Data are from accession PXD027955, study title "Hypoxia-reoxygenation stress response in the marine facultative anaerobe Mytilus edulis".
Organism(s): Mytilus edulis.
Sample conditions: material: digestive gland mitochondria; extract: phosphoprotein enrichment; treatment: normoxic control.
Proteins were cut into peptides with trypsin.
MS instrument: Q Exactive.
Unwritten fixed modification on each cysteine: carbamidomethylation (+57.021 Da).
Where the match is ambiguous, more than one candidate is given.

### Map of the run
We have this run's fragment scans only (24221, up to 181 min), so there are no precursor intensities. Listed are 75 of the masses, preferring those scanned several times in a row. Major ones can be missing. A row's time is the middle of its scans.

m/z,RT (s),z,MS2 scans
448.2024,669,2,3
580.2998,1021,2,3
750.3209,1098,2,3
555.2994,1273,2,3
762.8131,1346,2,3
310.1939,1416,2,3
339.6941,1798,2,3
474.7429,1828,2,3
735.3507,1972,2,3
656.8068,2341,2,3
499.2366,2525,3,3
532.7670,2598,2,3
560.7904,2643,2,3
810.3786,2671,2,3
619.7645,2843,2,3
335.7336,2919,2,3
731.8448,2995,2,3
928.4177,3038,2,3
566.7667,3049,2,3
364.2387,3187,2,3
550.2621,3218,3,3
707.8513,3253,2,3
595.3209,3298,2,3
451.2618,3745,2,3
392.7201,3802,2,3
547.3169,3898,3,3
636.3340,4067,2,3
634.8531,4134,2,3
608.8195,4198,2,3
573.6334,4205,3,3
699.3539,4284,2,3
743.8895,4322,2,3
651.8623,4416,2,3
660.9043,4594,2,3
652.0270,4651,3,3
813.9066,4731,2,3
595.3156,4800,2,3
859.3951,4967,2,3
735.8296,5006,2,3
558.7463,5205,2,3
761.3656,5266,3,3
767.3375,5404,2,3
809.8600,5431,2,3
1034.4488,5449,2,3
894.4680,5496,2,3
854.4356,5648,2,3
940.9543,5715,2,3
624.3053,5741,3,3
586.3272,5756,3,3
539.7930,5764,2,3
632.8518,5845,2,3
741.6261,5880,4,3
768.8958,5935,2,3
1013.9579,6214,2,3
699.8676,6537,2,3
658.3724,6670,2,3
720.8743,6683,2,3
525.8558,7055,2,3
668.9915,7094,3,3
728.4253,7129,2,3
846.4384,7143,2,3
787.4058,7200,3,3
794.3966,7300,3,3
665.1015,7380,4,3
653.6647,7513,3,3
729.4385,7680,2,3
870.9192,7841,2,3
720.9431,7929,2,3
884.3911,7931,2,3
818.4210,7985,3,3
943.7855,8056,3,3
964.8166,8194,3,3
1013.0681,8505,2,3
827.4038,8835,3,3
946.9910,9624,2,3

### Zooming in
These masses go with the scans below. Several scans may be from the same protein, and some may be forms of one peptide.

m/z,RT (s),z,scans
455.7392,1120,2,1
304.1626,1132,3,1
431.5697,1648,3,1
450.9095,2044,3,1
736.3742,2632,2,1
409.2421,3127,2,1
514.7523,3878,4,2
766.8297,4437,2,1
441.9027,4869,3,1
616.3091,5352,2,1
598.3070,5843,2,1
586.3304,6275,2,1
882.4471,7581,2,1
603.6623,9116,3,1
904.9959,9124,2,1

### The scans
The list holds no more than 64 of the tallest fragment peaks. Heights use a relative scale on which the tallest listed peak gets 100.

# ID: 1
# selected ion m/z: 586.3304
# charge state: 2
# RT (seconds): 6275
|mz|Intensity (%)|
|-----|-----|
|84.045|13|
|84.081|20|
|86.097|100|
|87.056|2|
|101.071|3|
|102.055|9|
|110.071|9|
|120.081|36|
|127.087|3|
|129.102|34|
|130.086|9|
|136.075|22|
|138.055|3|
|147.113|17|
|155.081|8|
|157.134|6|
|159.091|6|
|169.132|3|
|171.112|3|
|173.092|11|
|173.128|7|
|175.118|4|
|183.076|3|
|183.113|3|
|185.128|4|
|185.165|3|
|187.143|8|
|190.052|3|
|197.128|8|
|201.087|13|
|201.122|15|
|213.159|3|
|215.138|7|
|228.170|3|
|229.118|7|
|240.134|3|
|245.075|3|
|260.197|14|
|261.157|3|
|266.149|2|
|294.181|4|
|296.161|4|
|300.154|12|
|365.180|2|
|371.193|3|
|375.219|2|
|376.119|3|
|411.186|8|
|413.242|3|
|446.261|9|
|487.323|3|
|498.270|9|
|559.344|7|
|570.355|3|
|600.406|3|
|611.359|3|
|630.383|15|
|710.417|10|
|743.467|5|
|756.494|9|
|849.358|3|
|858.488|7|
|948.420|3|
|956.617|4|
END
Rank 1: EALDLAIADIK
Assignment confidence: confident
Ion assignments: Imm-E-H2O 84.045, Imm-K-NH3 84.081, Imm-L/I 86.097, a1 102.055, y1-H2O 129.102, y1-NH3 130.086, y1 147.113, int(AL-CO) 157.134, a2 173.092, b2-H2O 183.076, int(AL) 185.128, b2 201.087, int(LD-CO) 201.122, int(LD) 229.118, y2 260.197, b3-H2O 296.161, int(ALD) 300.154, int(AIAD) 371.193, y3 375.219, b4-H2O 411.186, int(ALDL) 413.242, y4 446.261, y5 559.344, y6 630.383, y7 743.467, y8 858.488

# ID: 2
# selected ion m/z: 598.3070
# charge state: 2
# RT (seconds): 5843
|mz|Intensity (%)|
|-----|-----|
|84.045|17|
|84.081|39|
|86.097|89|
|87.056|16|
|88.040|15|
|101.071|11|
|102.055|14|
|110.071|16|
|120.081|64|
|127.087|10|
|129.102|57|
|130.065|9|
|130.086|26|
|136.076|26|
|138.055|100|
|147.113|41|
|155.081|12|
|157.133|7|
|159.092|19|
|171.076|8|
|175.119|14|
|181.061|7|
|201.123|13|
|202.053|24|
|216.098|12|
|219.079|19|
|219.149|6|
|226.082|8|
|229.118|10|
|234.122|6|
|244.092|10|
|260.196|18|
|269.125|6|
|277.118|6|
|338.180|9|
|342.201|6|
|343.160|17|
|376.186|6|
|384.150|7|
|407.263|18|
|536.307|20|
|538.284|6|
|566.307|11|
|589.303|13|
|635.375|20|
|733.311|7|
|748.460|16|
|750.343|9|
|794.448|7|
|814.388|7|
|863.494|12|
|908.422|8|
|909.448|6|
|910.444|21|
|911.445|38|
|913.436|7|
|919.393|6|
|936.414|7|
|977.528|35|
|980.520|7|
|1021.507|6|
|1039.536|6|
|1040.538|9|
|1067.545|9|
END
Rank 1: AM[+15.9949]NDLVEFLK
Assignment confidence: confident
Ion assignments: Imm-E-H2O 84.045, Imm-K-NH3 84.081, Imm-L/I 86.097, Imm-N 87.056, Imm-D 88.040, Imm-E 102.055, Imm-F 120.081, y1-H2O 129.102, y1-NH3 130.086, y1 147.113, b2-CH4SO 155.081, b2 219.079, y2 260.196, b3-CH4SO 269.125, int(LVE) 342.201, int(NDL) 343.160, int(VEF) 376.186, b4-CH4SO 384.150, y3 407.263, y4 536.307, p-CH4SO++ 566.307, p-H2O++ 589.303, y5 635.375, y6 748.460, y7 863.494, a8 908.422, b8-NH3 919.393, b8 936.414, y8 977.528

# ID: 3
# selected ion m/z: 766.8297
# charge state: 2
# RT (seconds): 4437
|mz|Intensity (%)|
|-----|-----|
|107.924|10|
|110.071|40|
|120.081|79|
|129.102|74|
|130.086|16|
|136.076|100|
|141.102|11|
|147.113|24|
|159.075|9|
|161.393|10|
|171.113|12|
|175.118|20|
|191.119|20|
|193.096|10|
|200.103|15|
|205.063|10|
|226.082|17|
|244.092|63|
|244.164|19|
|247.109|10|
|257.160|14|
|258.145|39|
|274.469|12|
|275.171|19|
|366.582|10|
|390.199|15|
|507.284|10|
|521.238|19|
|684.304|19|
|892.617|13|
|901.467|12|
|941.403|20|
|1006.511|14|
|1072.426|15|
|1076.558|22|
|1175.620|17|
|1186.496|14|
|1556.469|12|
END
Rank 1: FAQNMEQYMDQK
Assignment confidence: confident
Ion assignments: Imm-F 120.081, y1-H2O 129.102, y1-NH3 130.086, Imm-Y 136.076, y1 147.113, a2 191.119, int(AQ) 200.103, int(DQ) 244.092, y2-H2O 257.160, y2-NH3 258.145, y2 275.171, y3 390.199, y4 521.238, y5 684.304, y7 941.403, y9 1186.496

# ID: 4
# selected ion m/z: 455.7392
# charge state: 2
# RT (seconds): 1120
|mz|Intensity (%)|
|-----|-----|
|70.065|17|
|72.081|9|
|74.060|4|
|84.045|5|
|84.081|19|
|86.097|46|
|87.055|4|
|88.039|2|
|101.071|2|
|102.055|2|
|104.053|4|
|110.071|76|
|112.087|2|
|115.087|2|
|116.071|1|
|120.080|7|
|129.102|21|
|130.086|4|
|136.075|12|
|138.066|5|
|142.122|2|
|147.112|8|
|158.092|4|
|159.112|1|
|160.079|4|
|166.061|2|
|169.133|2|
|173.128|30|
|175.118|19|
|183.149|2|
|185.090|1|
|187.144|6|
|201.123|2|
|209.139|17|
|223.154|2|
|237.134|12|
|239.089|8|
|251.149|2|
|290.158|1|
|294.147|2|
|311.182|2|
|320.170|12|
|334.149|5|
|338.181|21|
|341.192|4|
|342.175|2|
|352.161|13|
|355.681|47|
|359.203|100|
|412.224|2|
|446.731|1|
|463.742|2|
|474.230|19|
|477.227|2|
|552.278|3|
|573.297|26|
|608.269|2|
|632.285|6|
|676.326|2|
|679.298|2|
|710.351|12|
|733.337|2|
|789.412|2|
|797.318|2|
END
Rank 1: SLHVDPSR
Assignment confidence: confident
Ion assignments: Imm-P 70.065, Imm-V 72.081, Imm-L/I 86.097, Imm-D 88.039, Imm-H 110.071, Imm-R-NH3 112.087, y1-NH3 158.092, a2 173.128, y1 175.118, int(PS) 185.090, b2 201.123, int(HV-CO) 209.139, int(LH-CO) 223.154, int(HV) 237.134, int(LH) 251.149, b3-H2O 320.170, b3 338.181, y3-H2O 341.192, y3-NH3 342.175, int(HVD) 352.161, y6++ 355.681, y3 359.203, y7++ 412.224, p-H2O++ 446.731, y4 474.230, b5 552.278, y5 573.297, y6 710.351

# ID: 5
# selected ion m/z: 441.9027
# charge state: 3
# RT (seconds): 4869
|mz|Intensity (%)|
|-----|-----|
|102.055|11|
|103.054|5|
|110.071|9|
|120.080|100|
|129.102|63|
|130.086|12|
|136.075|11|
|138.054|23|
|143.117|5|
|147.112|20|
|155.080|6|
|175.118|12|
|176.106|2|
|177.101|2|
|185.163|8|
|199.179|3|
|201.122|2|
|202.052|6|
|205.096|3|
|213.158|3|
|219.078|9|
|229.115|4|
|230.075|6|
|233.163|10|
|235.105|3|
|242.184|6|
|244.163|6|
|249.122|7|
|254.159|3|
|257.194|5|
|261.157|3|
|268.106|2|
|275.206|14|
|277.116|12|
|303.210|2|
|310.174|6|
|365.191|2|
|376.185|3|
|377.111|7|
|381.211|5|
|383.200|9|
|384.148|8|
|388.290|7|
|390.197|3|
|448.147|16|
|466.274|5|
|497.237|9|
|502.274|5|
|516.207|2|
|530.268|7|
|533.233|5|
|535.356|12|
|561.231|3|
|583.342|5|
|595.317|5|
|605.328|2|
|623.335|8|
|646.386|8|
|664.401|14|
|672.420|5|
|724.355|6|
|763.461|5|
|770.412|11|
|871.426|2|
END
Relative to scan 2, the neutral mass is about 128.09 Da heavier. Shared peaks include that scan's b2 and y1. Moved by the same mass: that scan's y2 to 388.290 (y3 here), y3 to 535.356 (y4 here), y4 to 664.401 (y5 here), y5 to 763.461 (y6 here).
Rank 1: AM[+15.9949]NDLVEFLKK
Assignment confidence: confident
Ion assignments: Imm-E 102.055, Imm-F 120.080, y1-H2O 129.102, y1-NH3 130.086, y1 147.112, b2-CH4SO 155.080, b2 219.078, y2-H2O 257.194, y2 275.206, int(VEF) 376.185, int(M[+15.9949]ND) 377.111, b4-CH4SO 384.148, y3 388.290, b4 448.147, a5 533.233, y4 535.356, b5 561.231, y5-H2O 646.386, y5 664.401, y6 763.461

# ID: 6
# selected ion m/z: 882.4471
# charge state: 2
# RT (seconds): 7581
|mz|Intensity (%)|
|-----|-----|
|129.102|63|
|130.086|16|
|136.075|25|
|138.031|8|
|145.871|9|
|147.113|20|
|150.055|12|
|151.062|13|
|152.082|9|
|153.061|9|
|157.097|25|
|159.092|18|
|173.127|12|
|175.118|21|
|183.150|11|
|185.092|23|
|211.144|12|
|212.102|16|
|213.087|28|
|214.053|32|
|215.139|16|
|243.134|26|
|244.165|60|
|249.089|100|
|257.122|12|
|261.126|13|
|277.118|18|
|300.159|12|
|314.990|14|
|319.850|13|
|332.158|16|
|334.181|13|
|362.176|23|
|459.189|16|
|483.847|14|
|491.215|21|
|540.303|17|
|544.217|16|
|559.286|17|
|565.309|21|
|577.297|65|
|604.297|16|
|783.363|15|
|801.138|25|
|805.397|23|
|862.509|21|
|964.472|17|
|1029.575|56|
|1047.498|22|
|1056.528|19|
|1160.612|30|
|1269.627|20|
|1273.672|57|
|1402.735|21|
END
Rank 1: TM[+15.9949]LELLNQLDGFEPK
Assignment confidence: confident
Ion assignments: y1-H2O 129.102, y1-NH3 130.086, y1 147.113, b2-CH4SO 185.092, int(LE-CO) 215.139, int(LE) 243.134, y2 244.165, b2 249.089, int(M[+15.9949]L) 261.126, int(FE) 277.118, a3 334.181, b3 362.176, b4 491.215, b5-CH4SO 540.303, y5-H2O 559.286, y5 577.297, b5 604.297, y7 805.397, y9 1047.498, y10 1160.612, y11 1273.672, y12 1402.735

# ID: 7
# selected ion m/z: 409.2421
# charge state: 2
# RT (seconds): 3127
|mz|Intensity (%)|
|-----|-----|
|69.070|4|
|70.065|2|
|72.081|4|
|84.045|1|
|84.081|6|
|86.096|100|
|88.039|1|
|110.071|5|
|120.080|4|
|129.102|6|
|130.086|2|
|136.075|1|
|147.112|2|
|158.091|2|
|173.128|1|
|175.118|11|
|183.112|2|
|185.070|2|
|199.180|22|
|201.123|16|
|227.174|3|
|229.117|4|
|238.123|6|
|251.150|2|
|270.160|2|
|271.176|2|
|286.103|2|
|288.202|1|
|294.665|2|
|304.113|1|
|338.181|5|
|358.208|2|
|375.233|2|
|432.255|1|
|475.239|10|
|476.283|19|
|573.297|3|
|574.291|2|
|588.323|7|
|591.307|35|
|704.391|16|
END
Rank 1: ILDTSLR
Assignment confidence: confident
Ion assignments: Imm-L/I 86.096, Imm-D 88.039, y1-NH3 158.091, int(SL-CO) 173.128, y1 175.118, int(SL-H2O) 183.112, a2 199.180, int(SL) 201.123, b2 227.174, int(LD) 229.117, y2-NH3 271.176, int(DTS-H2O) 286.103, y2 288.202, int(DTS) 304.113, y3-NH3 358.208, y3 375.233, y4 476.283, y5-H2O 573.297, y5 591.307, y6 704.391

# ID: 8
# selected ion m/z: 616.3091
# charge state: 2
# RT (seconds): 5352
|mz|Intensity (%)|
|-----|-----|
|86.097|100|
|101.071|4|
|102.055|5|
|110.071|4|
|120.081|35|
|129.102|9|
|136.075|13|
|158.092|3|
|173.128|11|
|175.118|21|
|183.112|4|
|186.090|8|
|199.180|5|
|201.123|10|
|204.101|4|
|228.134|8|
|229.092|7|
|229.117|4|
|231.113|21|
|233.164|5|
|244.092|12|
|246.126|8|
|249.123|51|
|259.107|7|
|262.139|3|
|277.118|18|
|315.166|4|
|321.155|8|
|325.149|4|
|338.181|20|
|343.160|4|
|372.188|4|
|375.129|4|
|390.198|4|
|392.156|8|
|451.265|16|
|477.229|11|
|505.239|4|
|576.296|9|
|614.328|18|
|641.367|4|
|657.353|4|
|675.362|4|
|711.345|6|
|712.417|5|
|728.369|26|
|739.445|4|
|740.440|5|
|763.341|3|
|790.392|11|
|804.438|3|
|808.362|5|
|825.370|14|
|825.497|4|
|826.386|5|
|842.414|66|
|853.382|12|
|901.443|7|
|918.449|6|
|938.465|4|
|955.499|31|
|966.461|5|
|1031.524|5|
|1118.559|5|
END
Rank 1: EFINNYLYR
Assignment confidence: confident
Ion assignments: Imm-L/I 86.097, a1 102.055, Imm-F 120.081, Imm-Y 136.075, y1-NH3 158.092, y1 175.118, int(IN) 228.134, int(NN) 229.092, a2 249.123, b2-H2O 259.107, b2 277.118, y2-NH3 321.155, y2 338.181, b3-H2O 372.188, b3 390.198, int(NNY) 392.156, y3 451.265, int(INNY) 505.239, y4 614.328, y5-NH3 711.345, y5 728.369, b6-H2O 763.341, y6 842.414, y7-NH3 938.465, y7 955.499
Probable co-eluting peptide: ISLQDVVSQDK [z=2] - b2 201.123, y2 262.139, y4 477.229, y5 576.296, y6 675.362, y7 790.392, y8 918.449, y10 1118.559

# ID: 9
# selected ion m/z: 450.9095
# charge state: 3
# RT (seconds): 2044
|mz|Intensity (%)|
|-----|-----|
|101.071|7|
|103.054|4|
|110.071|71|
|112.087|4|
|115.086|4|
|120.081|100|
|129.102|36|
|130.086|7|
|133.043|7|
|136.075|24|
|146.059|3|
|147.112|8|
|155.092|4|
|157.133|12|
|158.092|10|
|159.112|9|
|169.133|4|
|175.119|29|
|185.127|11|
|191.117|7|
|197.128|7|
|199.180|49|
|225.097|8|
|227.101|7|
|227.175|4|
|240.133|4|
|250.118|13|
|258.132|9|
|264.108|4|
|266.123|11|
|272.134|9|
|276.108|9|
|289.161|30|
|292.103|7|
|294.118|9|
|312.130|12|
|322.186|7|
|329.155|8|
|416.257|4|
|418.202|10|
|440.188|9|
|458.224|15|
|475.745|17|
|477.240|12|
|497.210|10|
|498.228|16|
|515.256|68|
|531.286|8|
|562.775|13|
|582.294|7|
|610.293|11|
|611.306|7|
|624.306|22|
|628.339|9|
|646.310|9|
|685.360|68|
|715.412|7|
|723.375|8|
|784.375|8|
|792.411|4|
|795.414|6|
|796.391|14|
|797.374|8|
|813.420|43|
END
Rank 1: LLSSHQGLPENR
Assignment confidence: confident
Ion assignments: Imm-Q 101.071, Imm-H 110.071, Imm-R-NH3 112.087, y1-NH3 158.092, y1 175.119, a2 199.180, int(SH) 225.097, int(PE) 227.101, b2 227.175, y4++ 258.132, int(HQ) 266.123, y2-NH3 272.134, y2 289.161, int(SSH-H2O) 294.118, int(SSH) 312.130, y3 418.202, int(SSHQ) 440.188, y8++ 475.745, y4-NH3 498.228, y4 515.256, y10++ 562.775, y5 628.339, y6 685.360, b7 723.375, y7-H2O 795.414, y7-NH3 796.391, y7 813.420

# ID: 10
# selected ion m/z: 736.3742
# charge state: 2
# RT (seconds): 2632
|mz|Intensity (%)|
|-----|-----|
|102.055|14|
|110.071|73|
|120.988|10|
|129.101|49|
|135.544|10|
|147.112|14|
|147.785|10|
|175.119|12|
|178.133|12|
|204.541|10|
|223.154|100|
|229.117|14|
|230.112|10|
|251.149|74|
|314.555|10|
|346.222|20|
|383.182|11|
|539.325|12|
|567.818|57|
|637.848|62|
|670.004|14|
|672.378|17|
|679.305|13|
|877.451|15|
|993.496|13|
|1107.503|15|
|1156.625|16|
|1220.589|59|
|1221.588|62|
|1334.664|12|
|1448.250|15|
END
Rank 1: HLIDDSHNPGPIR at M+1
Assignment confidence: fairly confident
Ion assignments: Imm-H 110.071, y1 175.119, a2 223.154, int(ID) 229.117, b2 251.149, b3-H2O 346.222, y5 539.325, y8 877.451, y10 1107.503, y11 1220.589, y11 iso1 1221.588

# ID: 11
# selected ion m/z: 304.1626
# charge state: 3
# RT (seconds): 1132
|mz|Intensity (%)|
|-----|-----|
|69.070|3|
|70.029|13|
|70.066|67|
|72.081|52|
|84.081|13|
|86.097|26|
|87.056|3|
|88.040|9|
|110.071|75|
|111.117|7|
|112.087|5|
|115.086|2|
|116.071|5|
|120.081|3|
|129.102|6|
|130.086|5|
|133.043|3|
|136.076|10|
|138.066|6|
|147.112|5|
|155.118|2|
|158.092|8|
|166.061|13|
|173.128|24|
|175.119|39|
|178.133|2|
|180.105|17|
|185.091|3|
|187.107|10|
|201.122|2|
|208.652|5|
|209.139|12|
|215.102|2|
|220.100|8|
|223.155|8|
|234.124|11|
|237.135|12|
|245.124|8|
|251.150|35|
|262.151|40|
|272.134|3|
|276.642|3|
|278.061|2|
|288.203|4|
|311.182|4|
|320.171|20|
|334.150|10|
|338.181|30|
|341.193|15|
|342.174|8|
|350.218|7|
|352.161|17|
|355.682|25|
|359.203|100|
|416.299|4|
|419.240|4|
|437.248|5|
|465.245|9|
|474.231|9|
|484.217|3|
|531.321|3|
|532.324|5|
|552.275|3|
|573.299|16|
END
The same neutral mass as scan 4, in a different charge state and at about the same time. Recurring here: that scan's b2, b3, b5, y1, y3, y4, y5 and y6++.
Rank 1: SLHVDPSR
Assignment confidence: confident
Ion assignments: Imm-P 70.066, Imm-V 72.081, Imm-L/I 86.097, Imm-D 88.040, Imm-H 110.071, Imm-R-NH3 112.087, y1-NH3 158.092, a2 173.128, y1 175.119, y3++ 180.105, int(PS) 185.091, int(VD-CO) 187.107, b2 201.122, int(HV-CO) 209.139, int(VD) 215.102, int(LH-CO) 223.155, int(HV) 237.135, y2-NH3 245.124, int(LH) 251.150, y2 262.151, b5++ 276.642, b3-H2O 320.171, b3 338.181, y3-H2O 341.193, y3-NH3 342.174, int(LHV) 350.218, int(HVD) 352.161, y6++ 355.682, y3 359.203, b4-H2O 419.240, b4 437.248, int(LHVD) 465.245, y4 474.231, b5 552.275, y5 573.299

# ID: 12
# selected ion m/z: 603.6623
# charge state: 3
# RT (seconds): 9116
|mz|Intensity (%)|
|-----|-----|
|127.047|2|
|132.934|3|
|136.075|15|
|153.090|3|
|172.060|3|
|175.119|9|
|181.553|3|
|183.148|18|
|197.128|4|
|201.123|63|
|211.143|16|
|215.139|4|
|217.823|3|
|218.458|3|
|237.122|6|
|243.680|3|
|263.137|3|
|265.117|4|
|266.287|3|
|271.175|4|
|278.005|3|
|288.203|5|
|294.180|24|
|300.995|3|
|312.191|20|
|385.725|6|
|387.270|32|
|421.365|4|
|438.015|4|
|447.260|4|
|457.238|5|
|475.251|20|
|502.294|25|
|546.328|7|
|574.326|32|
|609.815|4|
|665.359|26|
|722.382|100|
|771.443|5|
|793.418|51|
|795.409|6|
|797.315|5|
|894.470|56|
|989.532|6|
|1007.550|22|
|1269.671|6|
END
Rank 1: DLPLTYVLTAGYDVLR
Assignment confidence: confident
Ion assignments: Imm-Y 136.075, y1 175.119, int(LP-CO) 183.148, int(LT-H2O) 197.128, a2 201.123, int(LP) 211.143, int(LT) 215.139, int(TY-CO) 237.122, int(YV) 263.137, int(TY) 265.117, y2-NH3 271.175, y2 288.203, int(PLT-H2O) 294.180, int(PLT) 312.191, y3 387.270, int(PLTY) 475.251, y4 502.294, int(PLTYV) 574.326, y5 665.359, y6 722.382, y7 793.418, y8 894.470, y9-H2O 989.532, y9 1007.550, y11 1269.671

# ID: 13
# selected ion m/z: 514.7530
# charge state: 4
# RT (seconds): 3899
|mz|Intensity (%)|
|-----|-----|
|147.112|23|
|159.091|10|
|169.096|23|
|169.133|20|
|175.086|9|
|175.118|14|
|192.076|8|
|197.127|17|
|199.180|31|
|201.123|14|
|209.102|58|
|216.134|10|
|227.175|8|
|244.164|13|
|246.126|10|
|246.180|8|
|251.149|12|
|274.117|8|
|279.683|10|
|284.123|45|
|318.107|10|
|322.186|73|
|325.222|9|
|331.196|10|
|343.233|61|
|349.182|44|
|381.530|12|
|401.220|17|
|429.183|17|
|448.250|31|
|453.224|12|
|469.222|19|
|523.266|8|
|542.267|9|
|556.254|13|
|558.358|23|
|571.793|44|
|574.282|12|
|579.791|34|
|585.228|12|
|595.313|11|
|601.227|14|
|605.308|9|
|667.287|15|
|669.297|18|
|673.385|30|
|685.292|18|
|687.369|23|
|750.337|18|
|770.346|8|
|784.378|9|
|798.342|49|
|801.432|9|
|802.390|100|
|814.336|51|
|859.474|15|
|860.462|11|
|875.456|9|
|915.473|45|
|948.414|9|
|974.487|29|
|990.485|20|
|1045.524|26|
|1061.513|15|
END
Rank 1: unidentified
Some peaks fit a peptide that may have been co-isolated: AHLM[+15.9949]SEEVPADWDSKPVK [z=4] - y1 147.112, b2 209.102, y2 246.180, b3 322.186, y3 343.233, b4 469.222, b5 556.254, y5 558.358, y6 673.385, b7 814.336

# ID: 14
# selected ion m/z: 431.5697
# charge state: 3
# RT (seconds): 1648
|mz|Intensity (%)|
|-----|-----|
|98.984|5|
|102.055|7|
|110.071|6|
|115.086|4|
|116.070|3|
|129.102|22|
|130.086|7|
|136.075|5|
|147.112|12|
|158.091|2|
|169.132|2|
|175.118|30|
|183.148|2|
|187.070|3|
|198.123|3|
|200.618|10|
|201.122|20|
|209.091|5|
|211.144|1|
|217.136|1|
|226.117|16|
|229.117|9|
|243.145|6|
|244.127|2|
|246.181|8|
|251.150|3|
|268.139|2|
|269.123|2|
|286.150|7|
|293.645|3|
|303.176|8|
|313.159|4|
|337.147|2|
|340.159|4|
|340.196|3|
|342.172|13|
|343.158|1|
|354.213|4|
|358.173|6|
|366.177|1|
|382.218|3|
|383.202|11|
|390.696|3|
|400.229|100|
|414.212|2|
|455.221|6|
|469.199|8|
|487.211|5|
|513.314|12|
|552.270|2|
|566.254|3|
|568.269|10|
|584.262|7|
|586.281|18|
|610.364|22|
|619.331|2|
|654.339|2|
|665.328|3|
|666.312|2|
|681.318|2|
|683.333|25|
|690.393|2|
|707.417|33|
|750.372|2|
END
Rank 1: VENKDPPLPQR
Assignment confidence: confident
Ion assignments: Imm-E 102.055, y1-NH3 158.091, y1 175.118, int(PL-CO) 183.148, int(PQ-CO) 198.123, y3++ 200.618, a2 201.122, int(PL) 211.144, int(PQ) 226.117, b2 229.117, int(NK) 243.145, int(KD) 244.127, y2-NH3 286.150, b5++ 293.645, y2 303.176, b6++ 342.172, b3 343.158, y6++ 354.213, int(NKD) 358.173, y3-H2O 382.218, y3-NH3 383.202, b7++ 390.696, y3 400.229, int(NKDP) 455.221, int(ENKD) 487.211, y4 513.314, b5-H2O 568.269, b5 586.281, y5 610.364, b6-H2O 665.328, b6-NH3 666.312, b6 683.333, y6-NH3 690.393, y6 707.417

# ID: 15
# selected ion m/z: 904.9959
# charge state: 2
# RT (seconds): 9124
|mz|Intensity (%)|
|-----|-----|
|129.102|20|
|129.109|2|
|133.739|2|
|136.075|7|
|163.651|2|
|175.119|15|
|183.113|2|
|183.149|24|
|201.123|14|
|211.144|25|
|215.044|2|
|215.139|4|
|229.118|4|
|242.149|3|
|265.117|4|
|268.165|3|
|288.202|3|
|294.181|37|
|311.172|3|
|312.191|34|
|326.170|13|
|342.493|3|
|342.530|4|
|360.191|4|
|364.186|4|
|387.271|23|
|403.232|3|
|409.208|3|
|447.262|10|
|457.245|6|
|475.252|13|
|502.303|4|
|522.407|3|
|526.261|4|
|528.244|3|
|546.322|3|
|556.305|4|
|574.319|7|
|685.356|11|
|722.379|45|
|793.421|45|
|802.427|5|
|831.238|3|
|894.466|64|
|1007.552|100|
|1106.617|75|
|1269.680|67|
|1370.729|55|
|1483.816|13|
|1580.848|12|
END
The same neutral mass as scan 12, in a different charge state and at about the same time. Shared peaks include scan 12's y1, y2, y3, y6, y7, y8, y9 and y11.
Rank 1: DLPLTYVLTAGYDVLR
Assignment confidence: confident
Ion assignments: Imm-Y 136.075, y1 175.119, int(LP-CO) 183.149, a2 201.123, int(LP) 211.144, int(LT) 215.139, b2 229.118, int(TY) 265.117, y2 288.202, int(PLT-H2O) 294.181, int(PLT) 312.191, b3 326.170, int(TYV) 364.186, y3 387.271, int(PLTY) 475.252, int(PLTYV) 574.319, b6-H2O 685.356, y6 722.379, y7 793.421, b7 802.427, y8 894.466, y9 1007.552, y10 1106.617, y11 1269.680, y12 1370.729, y13 1483.816

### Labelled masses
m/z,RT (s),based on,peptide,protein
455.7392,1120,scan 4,SLHVDPSR,Alpha/beta hydrolase fold-3 domain-containing protein (A0A8S3QRD0)
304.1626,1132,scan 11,SLHVDPSR,Alpha/beta hydrolase fold-3 domain-containing protein (A0A8S3QRD0)
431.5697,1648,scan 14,VENKDPPLPQR,AFG3 (A0A8S3T435)
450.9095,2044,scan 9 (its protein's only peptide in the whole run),LLSSHQGLPENR,SLC4A11 (A0A8S3SD04) (rests on one peptide)
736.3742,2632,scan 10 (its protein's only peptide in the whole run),HLIDDSHNPGPIR at M+1,ECE (A0A8S3QAV0) (rests on one peptide)
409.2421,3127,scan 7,ILDTSLR,Alpha/beta hydrolase fold-3 domain-containing protein (A0A8S3QRD0)
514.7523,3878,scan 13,not assigned,-
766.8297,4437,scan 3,FAQNMEQYMDQK,Phosphoinositide phospholipase C (A0A8S3RT83)
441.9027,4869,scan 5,AM[+15.9949]NDLVEFLKK,Alpha/beta hydrolase fold-3 domain-containing protein (A0A8S3QRD0)
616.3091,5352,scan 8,EFINNYLYR,AFG3 (A0A8S3T435)
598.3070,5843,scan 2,AM[+15.9949]NDLVEFLK,Alpha/beta hydrolase fold-3 domain-containing protein (A0A8S3QRD0)
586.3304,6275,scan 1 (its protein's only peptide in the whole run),EALDLAIADIK,"Amyloid-beta A4 protein-binding family A member 1,Amyloid-beta A4 protein-binding family A member 3,Protein lin-10,Amyloid-beta A4 protein-binding family A member 2 (A0A8S3SZ58) (rests on one peptide)"
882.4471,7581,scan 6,TM[+15.9949]LELLNQLDGFEPK,PSMC5 (A0A8S3UCN0)
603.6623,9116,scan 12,DLPLTYVLTAGYDVLR,Alpha/beta hydrolase fold-3 domain-containing protein (A0A8S3QRD0)
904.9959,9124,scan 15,DLPLTYVLTAGYDVLR,Alpha/beta hydrolase fold-3 domain-containing protein (A0A8S3QRD0)

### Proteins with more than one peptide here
- Scans 2, 4, 5, 7, 11, 12 and 15: 5 peptides of Alpha/beta hydrolase fold-3 domain-containing protein (MEDL_12315, A0A8S3QRD0). These scans cover residues 71-77, 216-223, 374-389 and 434-444 of its 446 residues.
- Scans 8 and 14: 2 peptides of AFG3 (MEDL_41286, A0A8S3T435). These scans cover residues 77-87 and 151-159 of its 228 residues.